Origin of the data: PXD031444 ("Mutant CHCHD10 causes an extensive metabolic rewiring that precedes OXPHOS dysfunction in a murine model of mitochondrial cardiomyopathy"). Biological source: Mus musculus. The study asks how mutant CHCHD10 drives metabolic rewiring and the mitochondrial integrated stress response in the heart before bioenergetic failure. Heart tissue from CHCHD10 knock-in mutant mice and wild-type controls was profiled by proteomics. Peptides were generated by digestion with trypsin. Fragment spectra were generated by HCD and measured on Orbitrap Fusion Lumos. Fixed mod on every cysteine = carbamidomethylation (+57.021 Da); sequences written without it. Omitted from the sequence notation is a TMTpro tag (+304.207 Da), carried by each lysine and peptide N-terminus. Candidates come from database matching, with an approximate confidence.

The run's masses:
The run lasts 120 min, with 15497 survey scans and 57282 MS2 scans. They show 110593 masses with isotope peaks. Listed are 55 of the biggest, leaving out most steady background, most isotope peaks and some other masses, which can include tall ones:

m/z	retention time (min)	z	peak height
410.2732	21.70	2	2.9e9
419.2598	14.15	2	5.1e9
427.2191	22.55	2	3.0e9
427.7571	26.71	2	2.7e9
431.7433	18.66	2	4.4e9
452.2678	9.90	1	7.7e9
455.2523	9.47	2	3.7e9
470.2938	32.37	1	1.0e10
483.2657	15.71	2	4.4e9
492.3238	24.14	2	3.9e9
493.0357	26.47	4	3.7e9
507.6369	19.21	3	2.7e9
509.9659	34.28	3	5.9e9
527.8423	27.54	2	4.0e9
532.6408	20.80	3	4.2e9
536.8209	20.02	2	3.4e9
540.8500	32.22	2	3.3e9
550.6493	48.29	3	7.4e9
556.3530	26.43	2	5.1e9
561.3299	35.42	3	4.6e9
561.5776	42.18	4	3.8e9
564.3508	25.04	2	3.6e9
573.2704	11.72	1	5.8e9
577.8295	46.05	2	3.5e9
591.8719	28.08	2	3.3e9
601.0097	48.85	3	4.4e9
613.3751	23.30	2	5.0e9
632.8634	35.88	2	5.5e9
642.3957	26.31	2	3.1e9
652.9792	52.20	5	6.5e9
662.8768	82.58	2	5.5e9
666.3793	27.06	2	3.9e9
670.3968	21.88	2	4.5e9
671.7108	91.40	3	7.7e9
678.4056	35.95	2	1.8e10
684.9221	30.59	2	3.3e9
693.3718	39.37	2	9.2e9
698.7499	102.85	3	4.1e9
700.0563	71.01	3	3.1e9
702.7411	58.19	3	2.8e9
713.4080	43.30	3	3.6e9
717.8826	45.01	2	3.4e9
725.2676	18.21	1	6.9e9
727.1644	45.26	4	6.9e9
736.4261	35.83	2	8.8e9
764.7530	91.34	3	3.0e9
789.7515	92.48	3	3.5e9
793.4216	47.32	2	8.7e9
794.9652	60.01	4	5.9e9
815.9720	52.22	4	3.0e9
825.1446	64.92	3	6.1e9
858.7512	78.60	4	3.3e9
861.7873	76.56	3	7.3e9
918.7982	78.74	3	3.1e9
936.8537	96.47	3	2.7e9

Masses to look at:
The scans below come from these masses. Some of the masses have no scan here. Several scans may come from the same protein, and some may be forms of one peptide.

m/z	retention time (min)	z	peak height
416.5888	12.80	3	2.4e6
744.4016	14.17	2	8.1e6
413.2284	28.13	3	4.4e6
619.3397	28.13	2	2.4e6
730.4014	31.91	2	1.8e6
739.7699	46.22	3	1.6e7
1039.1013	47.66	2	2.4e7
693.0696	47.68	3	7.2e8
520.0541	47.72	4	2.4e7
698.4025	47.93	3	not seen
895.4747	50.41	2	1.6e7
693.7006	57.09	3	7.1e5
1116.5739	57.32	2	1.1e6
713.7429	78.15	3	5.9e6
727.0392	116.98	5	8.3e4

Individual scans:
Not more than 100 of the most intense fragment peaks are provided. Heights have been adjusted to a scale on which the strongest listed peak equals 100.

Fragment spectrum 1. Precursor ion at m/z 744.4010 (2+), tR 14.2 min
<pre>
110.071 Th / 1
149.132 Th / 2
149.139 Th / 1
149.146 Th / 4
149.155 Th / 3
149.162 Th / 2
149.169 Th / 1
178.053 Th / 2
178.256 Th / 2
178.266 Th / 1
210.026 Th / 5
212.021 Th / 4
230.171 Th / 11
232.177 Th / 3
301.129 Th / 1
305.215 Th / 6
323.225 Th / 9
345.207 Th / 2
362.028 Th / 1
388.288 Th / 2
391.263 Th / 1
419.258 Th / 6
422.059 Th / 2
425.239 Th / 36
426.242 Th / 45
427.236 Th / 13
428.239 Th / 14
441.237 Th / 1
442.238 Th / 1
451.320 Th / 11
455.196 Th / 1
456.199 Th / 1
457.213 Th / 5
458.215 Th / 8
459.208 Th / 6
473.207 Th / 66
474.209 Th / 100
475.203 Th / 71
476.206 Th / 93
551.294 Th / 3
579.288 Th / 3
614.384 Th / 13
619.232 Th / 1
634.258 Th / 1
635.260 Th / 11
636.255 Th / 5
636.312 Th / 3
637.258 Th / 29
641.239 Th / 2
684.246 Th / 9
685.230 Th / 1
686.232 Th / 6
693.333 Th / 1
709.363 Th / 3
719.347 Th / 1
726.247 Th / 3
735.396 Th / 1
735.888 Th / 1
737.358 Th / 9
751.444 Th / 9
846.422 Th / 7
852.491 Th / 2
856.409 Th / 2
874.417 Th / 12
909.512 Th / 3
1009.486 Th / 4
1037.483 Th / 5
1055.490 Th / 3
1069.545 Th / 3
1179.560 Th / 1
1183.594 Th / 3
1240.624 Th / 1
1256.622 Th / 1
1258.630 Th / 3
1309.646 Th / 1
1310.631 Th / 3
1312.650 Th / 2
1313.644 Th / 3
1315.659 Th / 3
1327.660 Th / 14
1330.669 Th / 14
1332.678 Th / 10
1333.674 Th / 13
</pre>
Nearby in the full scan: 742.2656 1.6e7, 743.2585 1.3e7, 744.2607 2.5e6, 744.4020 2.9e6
Best hit: NCGTHYK (very likely, 85%)
Protein: Cytochrome c oxidase subunit 5B, mitochondrial (Cox5b, P19536)
Ion assignments:
110.07,immonium H
305.22,whole tag
391.26,a1
419.26,b1
451.32,y1
551.29,a2
579.29,b2
614.38,y2
636.31,b3
709.36,a4
719.35,b4-H2O
735.40,p-H2O 2+
735.89,p-NH3 2+
737.36,b4
751.44,y3
846.42,a5
852.49,y4
856.41,b5-H2O
874.42,b5
909.51,y5
1009.49,a6
1037.48,b6
1069.55,y6

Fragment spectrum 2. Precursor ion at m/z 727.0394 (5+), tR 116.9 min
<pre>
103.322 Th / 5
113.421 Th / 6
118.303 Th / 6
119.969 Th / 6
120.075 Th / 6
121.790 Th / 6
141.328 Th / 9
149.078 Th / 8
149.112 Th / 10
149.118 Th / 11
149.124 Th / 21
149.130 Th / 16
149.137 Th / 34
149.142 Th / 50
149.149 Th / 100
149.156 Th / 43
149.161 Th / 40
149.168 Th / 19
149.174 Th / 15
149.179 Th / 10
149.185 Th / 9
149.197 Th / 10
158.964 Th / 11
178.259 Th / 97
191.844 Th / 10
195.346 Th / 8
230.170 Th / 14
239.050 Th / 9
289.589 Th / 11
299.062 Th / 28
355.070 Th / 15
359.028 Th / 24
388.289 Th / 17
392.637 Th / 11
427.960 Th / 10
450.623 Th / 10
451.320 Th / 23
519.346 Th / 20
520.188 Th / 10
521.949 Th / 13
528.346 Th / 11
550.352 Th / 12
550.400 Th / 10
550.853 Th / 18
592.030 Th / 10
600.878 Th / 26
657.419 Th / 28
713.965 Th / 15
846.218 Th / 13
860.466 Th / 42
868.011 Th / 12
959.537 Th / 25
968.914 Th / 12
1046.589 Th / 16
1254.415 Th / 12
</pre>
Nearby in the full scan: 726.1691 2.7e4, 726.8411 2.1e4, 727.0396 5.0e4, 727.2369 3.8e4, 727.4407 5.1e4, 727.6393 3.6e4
Best hit: TLPDEVLTKEVEELILTESKK (near certain, 99%)
Protein: Apoptosis inhibitor 5 (Api5, O35841)
Ion assignments:
451.32,y1
519.35,b2
550.35,y4 2+
600.88,y5 2+
657.42,y6 2+
713.97,y7 2+
860.47,b5
868.01,b10 2+
959.54,b6
1046.59,b13 2+

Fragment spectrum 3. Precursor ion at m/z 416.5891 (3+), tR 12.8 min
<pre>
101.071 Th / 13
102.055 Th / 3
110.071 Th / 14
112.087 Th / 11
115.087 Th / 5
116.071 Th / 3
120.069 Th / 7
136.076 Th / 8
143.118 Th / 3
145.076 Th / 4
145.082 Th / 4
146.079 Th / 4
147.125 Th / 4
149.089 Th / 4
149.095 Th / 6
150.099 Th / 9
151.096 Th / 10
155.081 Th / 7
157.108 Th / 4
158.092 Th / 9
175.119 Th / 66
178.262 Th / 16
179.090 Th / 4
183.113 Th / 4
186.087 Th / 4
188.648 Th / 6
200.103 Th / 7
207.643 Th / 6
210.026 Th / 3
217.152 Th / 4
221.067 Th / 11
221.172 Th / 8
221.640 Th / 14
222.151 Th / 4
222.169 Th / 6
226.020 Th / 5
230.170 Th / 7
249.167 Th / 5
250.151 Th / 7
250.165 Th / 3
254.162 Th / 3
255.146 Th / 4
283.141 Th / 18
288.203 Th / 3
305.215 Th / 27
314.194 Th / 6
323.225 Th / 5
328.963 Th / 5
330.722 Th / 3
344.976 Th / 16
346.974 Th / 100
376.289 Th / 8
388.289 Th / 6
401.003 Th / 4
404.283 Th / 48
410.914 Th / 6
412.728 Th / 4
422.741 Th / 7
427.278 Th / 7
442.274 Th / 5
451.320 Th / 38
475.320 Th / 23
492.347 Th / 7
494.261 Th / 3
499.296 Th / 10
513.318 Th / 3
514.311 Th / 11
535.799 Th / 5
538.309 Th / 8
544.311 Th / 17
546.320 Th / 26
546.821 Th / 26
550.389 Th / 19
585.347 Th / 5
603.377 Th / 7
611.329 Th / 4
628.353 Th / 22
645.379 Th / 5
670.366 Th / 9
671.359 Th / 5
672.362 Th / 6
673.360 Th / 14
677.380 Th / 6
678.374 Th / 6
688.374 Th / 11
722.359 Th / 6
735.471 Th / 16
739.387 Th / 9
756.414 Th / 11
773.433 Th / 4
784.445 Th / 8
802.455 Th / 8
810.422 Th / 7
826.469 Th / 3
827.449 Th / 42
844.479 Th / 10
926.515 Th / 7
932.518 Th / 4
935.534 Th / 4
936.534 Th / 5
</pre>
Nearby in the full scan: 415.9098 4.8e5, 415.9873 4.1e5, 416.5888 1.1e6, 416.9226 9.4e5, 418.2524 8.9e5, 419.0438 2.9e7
Best hit: VAQNSIRR (near certain, 98%)
Protein: Iron-sulfur clusters transporter ABCB7, mitochondrial (Abcb7, Q61102)
Ion assignments:
101.07,immonium Q
112.09,immonium R-NH3
157.11,y1-H2O
158.09,y1-NH3
175.12,y1
305.22,whole tag
314.19,y2-NH3
376.29,a1
404.28,b1
410.91,p-NH3 3+
422.74,y7 2+
427.28,y3-NH3
475.32,b2
514.31,y4-NH3
603.38,b3
628.35,y5-NH3
645.38,y5
756.41,y6-NH3
773.43,y6
826.47,y7-H2O
827.45,y7-NH3
844.48,y7

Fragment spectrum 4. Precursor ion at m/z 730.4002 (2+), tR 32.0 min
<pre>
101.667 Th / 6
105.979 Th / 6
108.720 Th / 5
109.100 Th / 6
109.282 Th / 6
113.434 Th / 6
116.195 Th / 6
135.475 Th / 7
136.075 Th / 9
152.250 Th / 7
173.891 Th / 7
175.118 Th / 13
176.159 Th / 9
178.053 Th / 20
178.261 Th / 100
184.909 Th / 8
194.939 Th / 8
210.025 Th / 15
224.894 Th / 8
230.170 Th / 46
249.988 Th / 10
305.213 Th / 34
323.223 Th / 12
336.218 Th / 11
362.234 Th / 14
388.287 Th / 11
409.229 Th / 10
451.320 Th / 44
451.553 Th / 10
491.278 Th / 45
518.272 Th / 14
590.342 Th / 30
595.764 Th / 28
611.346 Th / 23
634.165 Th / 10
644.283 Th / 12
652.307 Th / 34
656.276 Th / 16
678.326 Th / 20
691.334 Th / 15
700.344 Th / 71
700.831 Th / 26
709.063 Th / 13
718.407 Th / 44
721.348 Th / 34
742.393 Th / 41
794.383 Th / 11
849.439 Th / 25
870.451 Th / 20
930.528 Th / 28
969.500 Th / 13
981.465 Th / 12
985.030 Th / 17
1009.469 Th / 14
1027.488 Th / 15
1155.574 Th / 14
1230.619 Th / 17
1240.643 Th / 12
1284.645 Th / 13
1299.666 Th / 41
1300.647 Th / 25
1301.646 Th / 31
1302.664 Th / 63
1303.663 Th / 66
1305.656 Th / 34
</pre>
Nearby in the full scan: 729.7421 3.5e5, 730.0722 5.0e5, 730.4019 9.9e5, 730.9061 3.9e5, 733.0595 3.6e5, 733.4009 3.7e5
Best hit: GEVQMCK (near certain, 99%)
Protein: V-type immunoglobulin domain-containing suppressor of T-cell activation (Vsir, Q9D659)
Ion assignments:
305.21,whole tag
362.23,b1
451.32,y1
491.28,b2
590.34,b3
611.35,y2
718.41,b4
742.39,y3
849.44,b5
870.45,y4
969.50,y5
1009.47,b6

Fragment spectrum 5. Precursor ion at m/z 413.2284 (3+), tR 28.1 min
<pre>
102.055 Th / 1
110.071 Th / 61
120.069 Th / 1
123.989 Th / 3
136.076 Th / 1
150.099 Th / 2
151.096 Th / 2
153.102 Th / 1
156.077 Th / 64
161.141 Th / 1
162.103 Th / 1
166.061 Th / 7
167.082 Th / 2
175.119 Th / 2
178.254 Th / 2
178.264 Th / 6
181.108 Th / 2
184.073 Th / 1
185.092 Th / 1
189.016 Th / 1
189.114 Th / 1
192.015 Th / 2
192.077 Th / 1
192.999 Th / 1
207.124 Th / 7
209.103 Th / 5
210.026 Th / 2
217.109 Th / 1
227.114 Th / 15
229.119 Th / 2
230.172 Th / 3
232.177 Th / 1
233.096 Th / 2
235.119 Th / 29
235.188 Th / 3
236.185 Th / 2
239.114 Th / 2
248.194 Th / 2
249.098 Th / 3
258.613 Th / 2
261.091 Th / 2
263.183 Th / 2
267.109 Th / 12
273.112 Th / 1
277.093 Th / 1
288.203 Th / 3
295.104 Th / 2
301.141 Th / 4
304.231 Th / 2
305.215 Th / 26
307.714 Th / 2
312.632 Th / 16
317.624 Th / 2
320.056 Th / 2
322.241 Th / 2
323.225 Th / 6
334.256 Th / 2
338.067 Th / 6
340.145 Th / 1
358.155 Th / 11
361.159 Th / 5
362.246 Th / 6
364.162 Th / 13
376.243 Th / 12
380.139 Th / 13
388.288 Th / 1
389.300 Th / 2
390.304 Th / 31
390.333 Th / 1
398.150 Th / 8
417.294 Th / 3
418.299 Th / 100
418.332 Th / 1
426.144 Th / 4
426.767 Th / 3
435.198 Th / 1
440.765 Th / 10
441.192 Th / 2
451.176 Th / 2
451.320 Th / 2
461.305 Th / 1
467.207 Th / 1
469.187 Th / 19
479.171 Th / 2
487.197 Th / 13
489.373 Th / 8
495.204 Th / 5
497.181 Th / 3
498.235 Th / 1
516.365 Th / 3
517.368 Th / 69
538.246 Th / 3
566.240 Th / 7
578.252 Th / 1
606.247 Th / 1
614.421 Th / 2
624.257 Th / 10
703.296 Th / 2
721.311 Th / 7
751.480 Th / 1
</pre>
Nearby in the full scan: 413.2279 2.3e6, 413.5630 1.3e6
Best hit: LVPHQ(deam)MAH (near certain, 99%)
Protein: Cytochrome c oxidase subunit 5B, mitochondrial (Cox5b, P19536)
Ion assignments:
110.07,immonium H
156.08,y1
207.12,int PH-CO
209.10,y2-H2O
227.11,y2
233.10,int Q(deam)M-CO
235.12,int PH
239.11,int HQ(deam)-CO
261.09,int Q(deam)M
267.11,int HQ(deam)
305.22,whole tag
312.63,y5 2+
340.15,y3-H2O
358.16,y3
361.16,y6 2+
364.16,int PHQ(deam)
376.24,b4 2+
390.30,a1
398.15,int HQ(deam)M
418.30,b1
440.77,b5 2+
469.19,y4-H2O
487.20,y4
489.37,a2
495.20,int PHQ(deam)M
517.37,b2
566.24,int PHQ(deam)MA
614.42,b3
624.26,y5
721.31,y6
751.48,b4

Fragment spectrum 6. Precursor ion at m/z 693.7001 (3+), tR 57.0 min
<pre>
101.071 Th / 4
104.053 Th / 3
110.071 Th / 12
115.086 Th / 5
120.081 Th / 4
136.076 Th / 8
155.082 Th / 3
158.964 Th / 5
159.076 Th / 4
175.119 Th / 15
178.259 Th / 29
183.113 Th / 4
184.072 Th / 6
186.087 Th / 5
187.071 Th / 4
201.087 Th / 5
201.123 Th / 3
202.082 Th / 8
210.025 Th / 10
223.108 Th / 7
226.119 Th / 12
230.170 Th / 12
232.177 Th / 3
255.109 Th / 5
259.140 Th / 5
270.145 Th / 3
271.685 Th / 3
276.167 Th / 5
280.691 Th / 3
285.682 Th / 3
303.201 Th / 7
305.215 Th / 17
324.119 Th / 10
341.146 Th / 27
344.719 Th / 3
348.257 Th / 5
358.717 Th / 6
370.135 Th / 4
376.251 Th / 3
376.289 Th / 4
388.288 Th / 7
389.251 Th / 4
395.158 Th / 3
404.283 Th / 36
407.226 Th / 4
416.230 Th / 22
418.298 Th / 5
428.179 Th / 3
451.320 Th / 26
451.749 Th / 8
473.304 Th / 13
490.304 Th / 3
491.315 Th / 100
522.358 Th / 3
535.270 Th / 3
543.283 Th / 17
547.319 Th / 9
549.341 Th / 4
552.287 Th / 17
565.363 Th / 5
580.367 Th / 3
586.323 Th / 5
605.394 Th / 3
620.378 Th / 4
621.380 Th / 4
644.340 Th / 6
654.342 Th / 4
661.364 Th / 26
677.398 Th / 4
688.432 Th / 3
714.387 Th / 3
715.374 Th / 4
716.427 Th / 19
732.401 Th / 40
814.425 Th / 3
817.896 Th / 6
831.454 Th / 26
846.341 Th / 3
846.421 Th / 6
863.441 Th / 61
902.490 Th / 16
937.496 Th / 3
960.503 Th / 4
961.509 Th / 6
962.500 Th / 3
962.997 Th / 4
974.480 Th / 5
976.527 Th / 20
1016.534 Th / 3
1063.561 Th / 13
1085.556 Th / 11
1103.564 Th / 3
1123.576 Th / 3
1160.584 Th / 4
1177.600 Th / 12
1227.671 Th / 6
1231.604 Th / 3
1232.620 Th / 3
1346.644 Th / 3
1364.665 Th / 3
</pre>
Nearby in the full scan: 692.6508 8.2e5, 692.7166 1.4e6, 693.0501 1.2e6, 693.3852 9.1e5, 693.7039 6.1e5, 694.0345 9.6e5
Best hit: VSPQDANSLMANGTLTR (near certain, 99%)
Protein: Catenin delta-1 (Ctnnd1, P30999)
Ion assignments:
101.07,immonium Q
104.05,immonium M
159.08,int GT
175.12,y1
183.11,int SL-H2O
184.07,int NS-H2O
186.09,int AN
187.07,int DA
201.12,int SL
202.08,int NS
226.12,int PQ
259.14,y2-NH3
276.17,y2
305.22,whole tag
341.15,int PQD
376.29,a1
389.25,y3
404.28,b1
428.18,int SPQD
473.30,b2-H2O
490.30,y4
491.32,b2
547.32,y5
644.34,y6-NH3
661.36,y6
688.43,a4
714.39,y7-H2O
715.37,y7-NH3
716.43,b4
732.40,y7
814.43,b5-NH3
831.45,b5
846.42,y8-NH3
863.44,y8
902.49,b6
976.53,y9
1016.53,b7
1063.56,y10
1085.56,b8-H2O
1103.56,b8
1160.58,y11-NH3
1177.60,y11
1231.60,y12-NH3
1346.64,y13-NH3

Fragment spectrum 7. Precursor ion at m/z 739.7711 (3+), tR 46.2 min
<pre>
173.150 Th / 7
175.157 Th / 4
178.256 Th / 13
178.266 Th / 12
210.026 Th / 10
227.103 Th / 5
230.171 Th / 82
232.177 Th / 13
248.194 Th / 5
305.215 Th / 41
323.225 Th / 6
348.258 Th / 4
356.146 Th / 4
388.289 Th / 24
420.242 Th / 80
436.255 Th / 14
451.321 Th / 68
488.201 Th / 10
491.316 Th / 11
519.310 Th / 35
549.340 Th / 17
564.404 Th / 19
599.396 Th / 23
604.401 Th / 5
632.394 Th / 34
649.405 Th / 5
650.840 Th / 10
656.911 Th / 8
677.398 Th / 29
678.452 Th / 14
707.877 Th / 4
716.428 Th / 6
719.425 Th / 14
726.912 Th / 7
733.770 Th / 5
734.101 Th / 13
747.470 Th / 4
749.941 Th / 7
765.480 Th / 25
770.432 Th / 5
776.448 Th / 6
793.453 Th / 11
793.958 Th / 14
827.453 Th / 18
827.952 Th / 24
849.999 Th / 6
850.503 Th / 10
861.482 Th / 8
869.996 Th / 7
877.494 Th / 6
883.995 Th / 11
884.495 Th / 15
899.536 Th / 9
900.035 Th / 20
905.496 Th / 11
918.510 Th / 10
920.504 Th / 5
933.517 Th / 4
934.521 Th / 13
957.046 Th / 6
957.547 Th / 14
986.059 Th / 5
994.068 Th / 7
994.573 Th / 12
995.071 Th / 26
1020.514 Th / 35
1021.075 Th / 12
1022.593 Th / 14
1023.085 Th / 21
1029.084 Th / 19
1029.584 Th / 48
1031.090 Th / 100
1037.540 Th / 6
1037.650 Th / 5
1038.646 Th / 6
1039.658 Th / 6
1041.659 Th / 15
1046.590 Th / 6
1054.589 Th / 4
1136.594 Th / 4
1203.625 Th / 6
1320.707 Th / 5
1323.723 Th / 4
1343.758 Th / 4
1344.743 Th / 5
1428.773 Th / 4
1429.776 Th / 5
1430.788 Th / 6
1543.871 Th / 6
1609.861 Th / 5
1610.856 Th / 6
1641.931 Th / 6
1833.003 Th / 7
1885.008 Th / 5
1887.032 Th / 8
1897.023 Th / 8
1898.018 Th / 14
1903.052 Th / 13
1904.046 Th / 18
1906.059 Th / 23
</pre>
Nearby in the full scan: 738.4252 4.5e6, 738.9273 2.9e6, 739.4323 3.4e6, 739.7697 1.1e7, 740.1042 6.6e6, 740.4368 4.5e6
Best hit: DVLM(ox)RMLEVFVLK (long shot, 30%); alternatively DVLMRM(ox)LEVFVLK (long shot, 5%)
Protein: Transformation/transcription domain-associated protein (Trrap, A0A1D5RLL4), if the peptide is right
Ion assignments for the leading candidate:
305.22,whole tag
420.24,b1
451.32,y1
491.32,a2
519.31,b2
564.40,y2
604.40,a3
632.39,b3
733.77,p-H2O 3+
734.10,p-NH3 3+
793.45,y10 2+
793.96,y10 2+ isotope
827.45,b11 2+
827.95,b11 2+ isotope
850.00,y11 2+
850.50,y11 2+ isotope
884.00,b12 2+
884.50,b12 2+ isotope
899.54,y12 2+
918.51,b5-NH3
1038.65,y6
1039.66,y6 isotope

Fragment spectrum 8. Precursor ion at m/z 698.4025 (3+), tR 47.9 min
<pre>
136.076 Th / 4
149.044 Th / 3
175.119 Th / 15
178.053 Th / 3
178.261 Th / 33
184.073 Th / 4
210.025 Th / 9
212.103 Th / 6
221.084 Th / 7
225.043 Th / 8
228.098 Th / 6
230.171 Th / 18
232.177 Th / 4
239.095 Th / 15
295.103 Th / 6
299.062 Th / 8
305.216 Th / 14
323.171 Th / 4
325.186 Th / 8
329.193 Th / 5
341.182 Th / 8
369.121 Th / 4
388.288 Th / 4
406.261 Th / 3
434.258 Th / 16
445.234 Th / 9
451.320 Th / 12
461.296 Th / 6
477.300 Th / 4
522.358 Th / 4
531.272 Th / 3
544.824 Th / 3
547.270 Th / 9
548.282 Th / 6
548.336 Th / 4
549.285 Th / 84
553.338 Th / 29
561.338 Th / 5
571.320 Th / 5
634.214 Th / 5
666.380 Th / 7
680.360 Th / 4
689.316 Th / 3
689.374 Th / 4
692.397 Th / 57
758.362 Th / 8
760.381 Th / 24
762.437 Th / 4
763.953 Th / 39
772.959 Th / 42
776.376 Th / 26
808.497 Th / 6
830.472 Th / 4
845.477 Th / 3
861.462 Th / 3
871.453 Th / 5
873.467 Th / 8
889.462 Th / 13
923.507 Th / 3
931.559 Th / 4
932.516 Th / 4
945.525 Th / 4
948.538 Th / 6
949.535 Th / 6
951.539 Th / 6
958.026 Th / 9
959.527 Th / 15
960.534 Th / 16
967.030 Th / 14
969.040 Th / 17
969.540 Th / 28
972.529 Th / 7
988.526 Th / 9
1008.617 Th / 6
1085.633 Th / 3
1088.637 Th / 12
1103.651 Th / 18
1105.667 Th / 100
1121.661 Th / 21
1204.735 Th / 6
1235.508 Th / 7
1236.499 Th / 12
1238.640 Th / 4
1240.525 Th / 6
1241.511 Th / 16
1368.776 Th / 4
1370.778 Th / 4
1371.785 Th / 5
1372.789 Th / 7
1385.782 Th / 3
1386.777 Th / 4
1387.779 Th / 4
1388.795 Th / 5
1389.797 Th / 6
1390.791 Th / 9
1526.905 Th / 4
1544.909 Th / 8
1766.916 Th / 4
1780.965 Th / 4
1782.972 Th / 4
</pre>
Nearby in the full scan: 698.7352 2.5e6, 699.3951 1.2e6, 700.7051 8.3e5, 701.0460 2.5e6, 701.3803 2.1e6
Best hit: EDP(ox)NLVPSISNKR (likely, 75%)
Protein: Cytochrome c oxidase subunit 5B, mitochondrial (Cox5b, P19536), if the peptide is right
Ion assignments:
175.12,y1
228.10,int P(ox)N
305.22,whole tag
341.18,int P(ox)NL
406.26,a1
434.26,b1
461.30,y5 2+
531.27,b2-H2O
544.82,y7-NH3 2+
549.29,b2
553.34,y7 2+
692.40,p-H2O 3+
758.36,b4-H2O
763.95,y11-H2O 2+
772.96,y11 2+
776.38,b4
808.50,y4
830.47,y12 2+
861.46,a5
871.45,b5-H2O
889.46,b5
931.56,int PSISNK
960.53,a6
988.53,b6
1008.62,y6
1088.64,y7-NH3
1105.67,y7
1204.74,y8
1526.91,y11-H2O
1544.91,y11

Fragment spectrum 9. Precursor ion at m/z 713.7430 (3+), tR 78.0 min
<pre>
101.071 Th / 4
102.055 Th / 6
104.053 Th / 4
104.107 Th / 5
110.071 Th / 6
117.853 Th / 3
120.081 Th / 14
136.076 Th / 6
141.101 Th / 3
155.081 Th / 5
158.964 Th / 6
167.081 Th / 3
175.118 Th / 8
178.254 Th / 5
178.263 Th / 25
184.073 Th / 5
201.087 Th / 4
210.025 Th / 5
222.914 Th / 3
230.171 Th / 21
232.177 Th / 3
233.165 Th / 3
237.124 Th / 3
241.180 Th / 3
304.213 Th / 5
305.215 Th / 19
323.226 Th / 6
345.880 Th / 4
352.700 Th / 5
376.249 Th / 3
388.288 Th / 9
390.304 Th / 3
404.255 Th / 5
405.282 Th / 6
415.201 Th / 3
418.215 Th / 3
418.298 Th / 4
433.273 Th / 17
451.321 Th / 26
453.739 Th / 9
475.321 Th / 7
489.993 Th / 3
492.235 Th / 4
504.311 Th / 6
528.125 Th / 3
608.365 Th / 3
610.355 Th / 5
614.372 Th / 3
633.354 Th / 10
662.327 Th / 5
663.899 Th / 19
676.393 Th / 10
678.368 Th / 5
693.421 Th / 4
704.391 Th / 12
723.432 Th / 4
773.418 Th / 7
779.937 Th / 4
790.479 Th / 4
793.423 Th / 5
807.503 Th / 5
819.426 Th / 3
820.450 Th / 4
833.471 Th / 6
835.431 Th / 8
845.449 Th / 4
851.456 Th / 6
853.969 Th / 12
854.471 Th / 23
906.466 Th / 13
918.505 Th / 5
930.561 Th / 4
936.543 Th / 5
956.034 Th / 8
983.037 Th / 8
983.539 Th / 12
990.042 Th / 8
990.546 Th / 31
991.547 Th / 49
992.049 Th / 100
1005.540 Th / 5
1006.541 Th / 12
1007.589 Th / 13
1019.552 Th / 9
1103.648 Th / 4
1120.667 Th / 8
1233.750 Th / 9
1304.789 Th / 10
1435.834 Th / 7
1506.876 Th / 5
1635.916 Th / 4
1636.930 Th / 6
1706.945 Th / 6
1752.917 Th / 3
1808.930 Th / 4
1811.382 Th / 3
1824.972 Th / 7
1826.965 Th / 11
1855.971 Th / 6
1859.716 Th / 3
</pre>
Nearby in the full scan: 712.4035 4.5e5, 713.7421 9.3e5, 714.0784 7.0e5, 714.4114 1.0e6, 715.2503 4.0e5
Best hit: QAEAMALLAEAERK (near certain, 99%)
Protein: Alpha-soluble NSF attachment protein (Napa, Q9DB05)
Ion assignments:
101.07,immonium Q
102.06,immonium E
104.05,immonium M
304.21,y2 2+
305.22,whole tag
404.26,y4 2+
405.28,a1
433.27,b1
451.32,y1
504.31,b2
633.35,b3
676.39,a4
704.39,b4
790.48,y4-NH3
807.50,y4
835.43,b5
853.97,y13 2+
854.47,y13 2+ isotope
906.47,b6
936.54,y5
1007.59,y6
1019.55,b7
1103.65,y7-NH3
1120.67,y7
1233.75,y8
1304.79,y9
1435.83,y10
1506.88,y11
1635.92,y12
1636.93,y12 isotope
1706.95,y13

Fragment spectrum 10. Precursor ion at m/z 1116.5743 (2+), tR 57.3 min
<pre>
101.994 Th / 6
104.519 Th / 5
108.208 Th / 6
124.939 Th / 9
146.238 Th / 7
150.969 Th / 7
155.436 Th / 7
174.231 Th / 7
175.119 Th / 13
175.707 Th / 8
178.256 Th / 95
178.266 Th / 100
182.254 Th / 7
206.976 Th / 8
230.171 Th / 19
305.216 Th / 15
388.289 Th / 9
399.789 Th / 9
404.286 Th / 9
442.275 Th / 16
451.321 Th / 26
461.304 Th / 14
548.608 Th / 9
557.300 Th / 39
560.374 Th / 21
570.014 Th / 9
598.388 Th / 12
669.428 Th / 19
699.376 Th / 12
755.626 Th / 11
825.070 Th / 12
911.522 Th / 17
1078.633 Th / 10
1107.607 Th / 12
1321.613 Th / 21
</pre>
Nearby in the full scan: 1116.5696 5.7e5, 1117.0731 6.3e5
Best hit: HDAATCFVDAGNAFK (near certain, 99%)
Protein: Alpha-soluble NSF attachment protein (Napa, Q9DB05)
Ion assignments:
305.22,whole tag
442.28,b1
451.32,y1
557.30,b2
598.39,y2
669.43,y3
699.38,b4
911.52,y6
1107.61,y8-H2O
1321.61,b9

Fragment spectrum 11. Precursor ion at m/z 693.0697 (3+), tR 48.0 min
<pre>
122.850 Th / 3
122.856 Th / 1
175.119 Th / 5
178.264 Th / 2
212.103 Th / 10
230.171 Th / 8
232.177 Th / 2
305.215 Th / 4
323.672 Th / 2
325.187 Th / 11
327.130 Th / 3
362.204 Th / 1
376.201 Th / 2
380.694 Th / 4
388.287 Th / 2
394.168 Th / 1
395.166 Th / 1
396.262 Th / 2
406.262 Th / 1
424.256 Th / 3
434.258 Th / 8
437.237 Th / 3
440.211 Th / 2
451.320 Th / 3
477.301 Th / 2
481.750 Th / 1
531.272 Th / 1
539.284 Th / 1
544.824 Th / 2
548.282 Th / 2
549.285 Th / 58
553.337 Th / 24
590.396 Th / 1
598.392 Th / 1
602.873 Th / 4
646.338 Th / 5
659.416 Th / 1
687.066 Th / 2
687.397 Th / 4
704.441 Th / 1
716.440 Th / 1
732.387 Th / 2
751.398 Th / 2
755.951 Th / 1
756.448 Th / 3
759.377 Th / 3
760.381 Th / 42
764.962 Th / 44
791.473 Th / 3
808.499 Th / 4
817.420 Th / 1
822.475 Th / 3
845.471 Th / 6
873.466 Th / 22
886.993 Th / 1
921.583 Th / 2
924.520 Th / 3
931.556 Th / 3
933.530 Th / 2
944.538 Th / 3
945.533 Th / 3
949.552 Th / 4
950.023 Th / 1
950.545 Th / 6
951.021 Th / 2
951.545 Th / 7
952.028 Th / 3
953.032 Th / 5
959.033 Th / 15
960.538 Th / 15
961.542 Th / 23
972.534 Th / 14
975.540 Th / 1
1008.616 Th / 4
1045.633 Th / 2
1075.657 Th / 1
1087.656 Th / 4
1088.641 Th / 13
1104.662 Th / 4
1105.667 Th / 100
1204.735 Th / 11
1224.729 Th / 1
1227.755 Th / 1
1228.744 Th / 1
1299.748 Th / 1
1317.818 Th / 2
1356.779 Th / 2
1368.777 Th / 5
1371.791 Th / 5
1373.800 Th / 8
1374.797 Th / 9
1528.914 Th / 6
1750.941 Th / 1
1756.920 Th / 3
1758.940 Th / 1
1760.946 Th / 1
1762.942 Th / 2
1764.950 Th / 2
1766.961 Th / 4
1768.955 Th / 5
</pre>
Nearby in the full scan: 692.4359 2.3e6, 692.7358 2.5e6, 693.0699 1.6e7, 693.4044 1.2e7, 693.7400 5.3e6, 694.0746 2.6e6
Best hit: EDPNLVPSISNKR (near certain, 99%)
Protein: Cytochrome c oxidase subunit 5B, mitochondrial (Cox5b, P19536)
Ion assignments:
175.12,y1
212.10,int PN
305.22,whole tag
325.19,int PNL
327.13,int DPN
406.26,a1
424.26,int PNLV
434.26,b1
531.27,b2-H2O
544.82,y7-NH3 2+
549.29,b2
553.34,y7 2+
590.40,y2-NH3
602.87,y8 2+
646.34,b3
659.42,y9 2+
687.07,p-H2O 3+
687.40,p-NH3 3+
704.44,y3-NH3
716.44,y10 2+
732.39,a4
755.95,y11-H2O 2+
756.45,y11-NH3 2+
760.38,b4
764.96,y11 2+
791.47,y4-NH3
808.50,y4
822.48,y12 2+
845.47,a5
873.47,b5
921.58,y5
931.56,int PSISNK
944.54,a6
945.53,a6 isotope
972.53,b6
1008.62,y6
1087.66,y7-H2O
1088.64,y7-NH3
1105.67,y7
1204.74,y8
1317.82,y9
1528.91,y11

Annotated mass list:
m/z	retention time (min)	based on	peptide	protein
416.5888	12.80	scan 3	VAQNSIRR	Abcb7
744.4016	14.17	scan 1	NCGTHYK	Cox5b
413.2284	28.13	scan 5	LVPHQ(deam)MAH	Cox5b
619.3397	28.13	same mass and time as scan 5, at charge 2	LVPHQ(deam)MAH	Cox5b
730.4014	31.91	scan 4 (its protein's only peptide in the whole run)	GEVQMCK	Vsir (rests on one peptide)
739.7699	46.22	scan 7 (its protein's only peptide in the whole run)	DVLM(ox)RMLEVFVLK (only a guess)	Trrap, if the peptide is right (rests on one peptide)
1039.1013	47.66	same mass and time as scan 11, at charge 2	EDPNLVPSISNKR	Cox5b
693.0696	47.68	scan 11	EDPNLVPSISNKR	Cox5b
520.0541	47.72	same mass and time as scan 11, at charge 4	EDPNLVPSISNKR	Cox5b
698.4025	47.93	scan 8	EDP(ox)NLVPSISNKR (uncertain)	Cox5b, if the peptide is right
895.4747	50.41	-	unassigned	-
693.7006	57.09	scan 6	VSPQDANSLMANGTLTR	Ctnnd1
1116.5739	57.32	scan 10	HDAATCFVDAGNAFK	Napa
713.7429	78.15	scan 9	QAEAMALLAEAERK	Napa
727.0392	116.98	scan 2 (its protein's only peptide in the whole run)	TLPDEVLTKEVEELILTESKK	Api5 (rests on one peptide)

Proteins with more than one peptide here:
- Scans 1, 5 and 11: 3 peptides of Cytochrome c oxidase subunit 5B, mitochondrial (Cox5b, P19536). These scans cover residues 74-86 and 114-128 of its 128 residues. Scan 8 may belong here too.
- Scans 9 and 10: 2 peptides of Alpha-soluble NSF attachment protein (Napa, Q9DB05). These scans cover residues 7-20 and 79-93 of its 295 residues.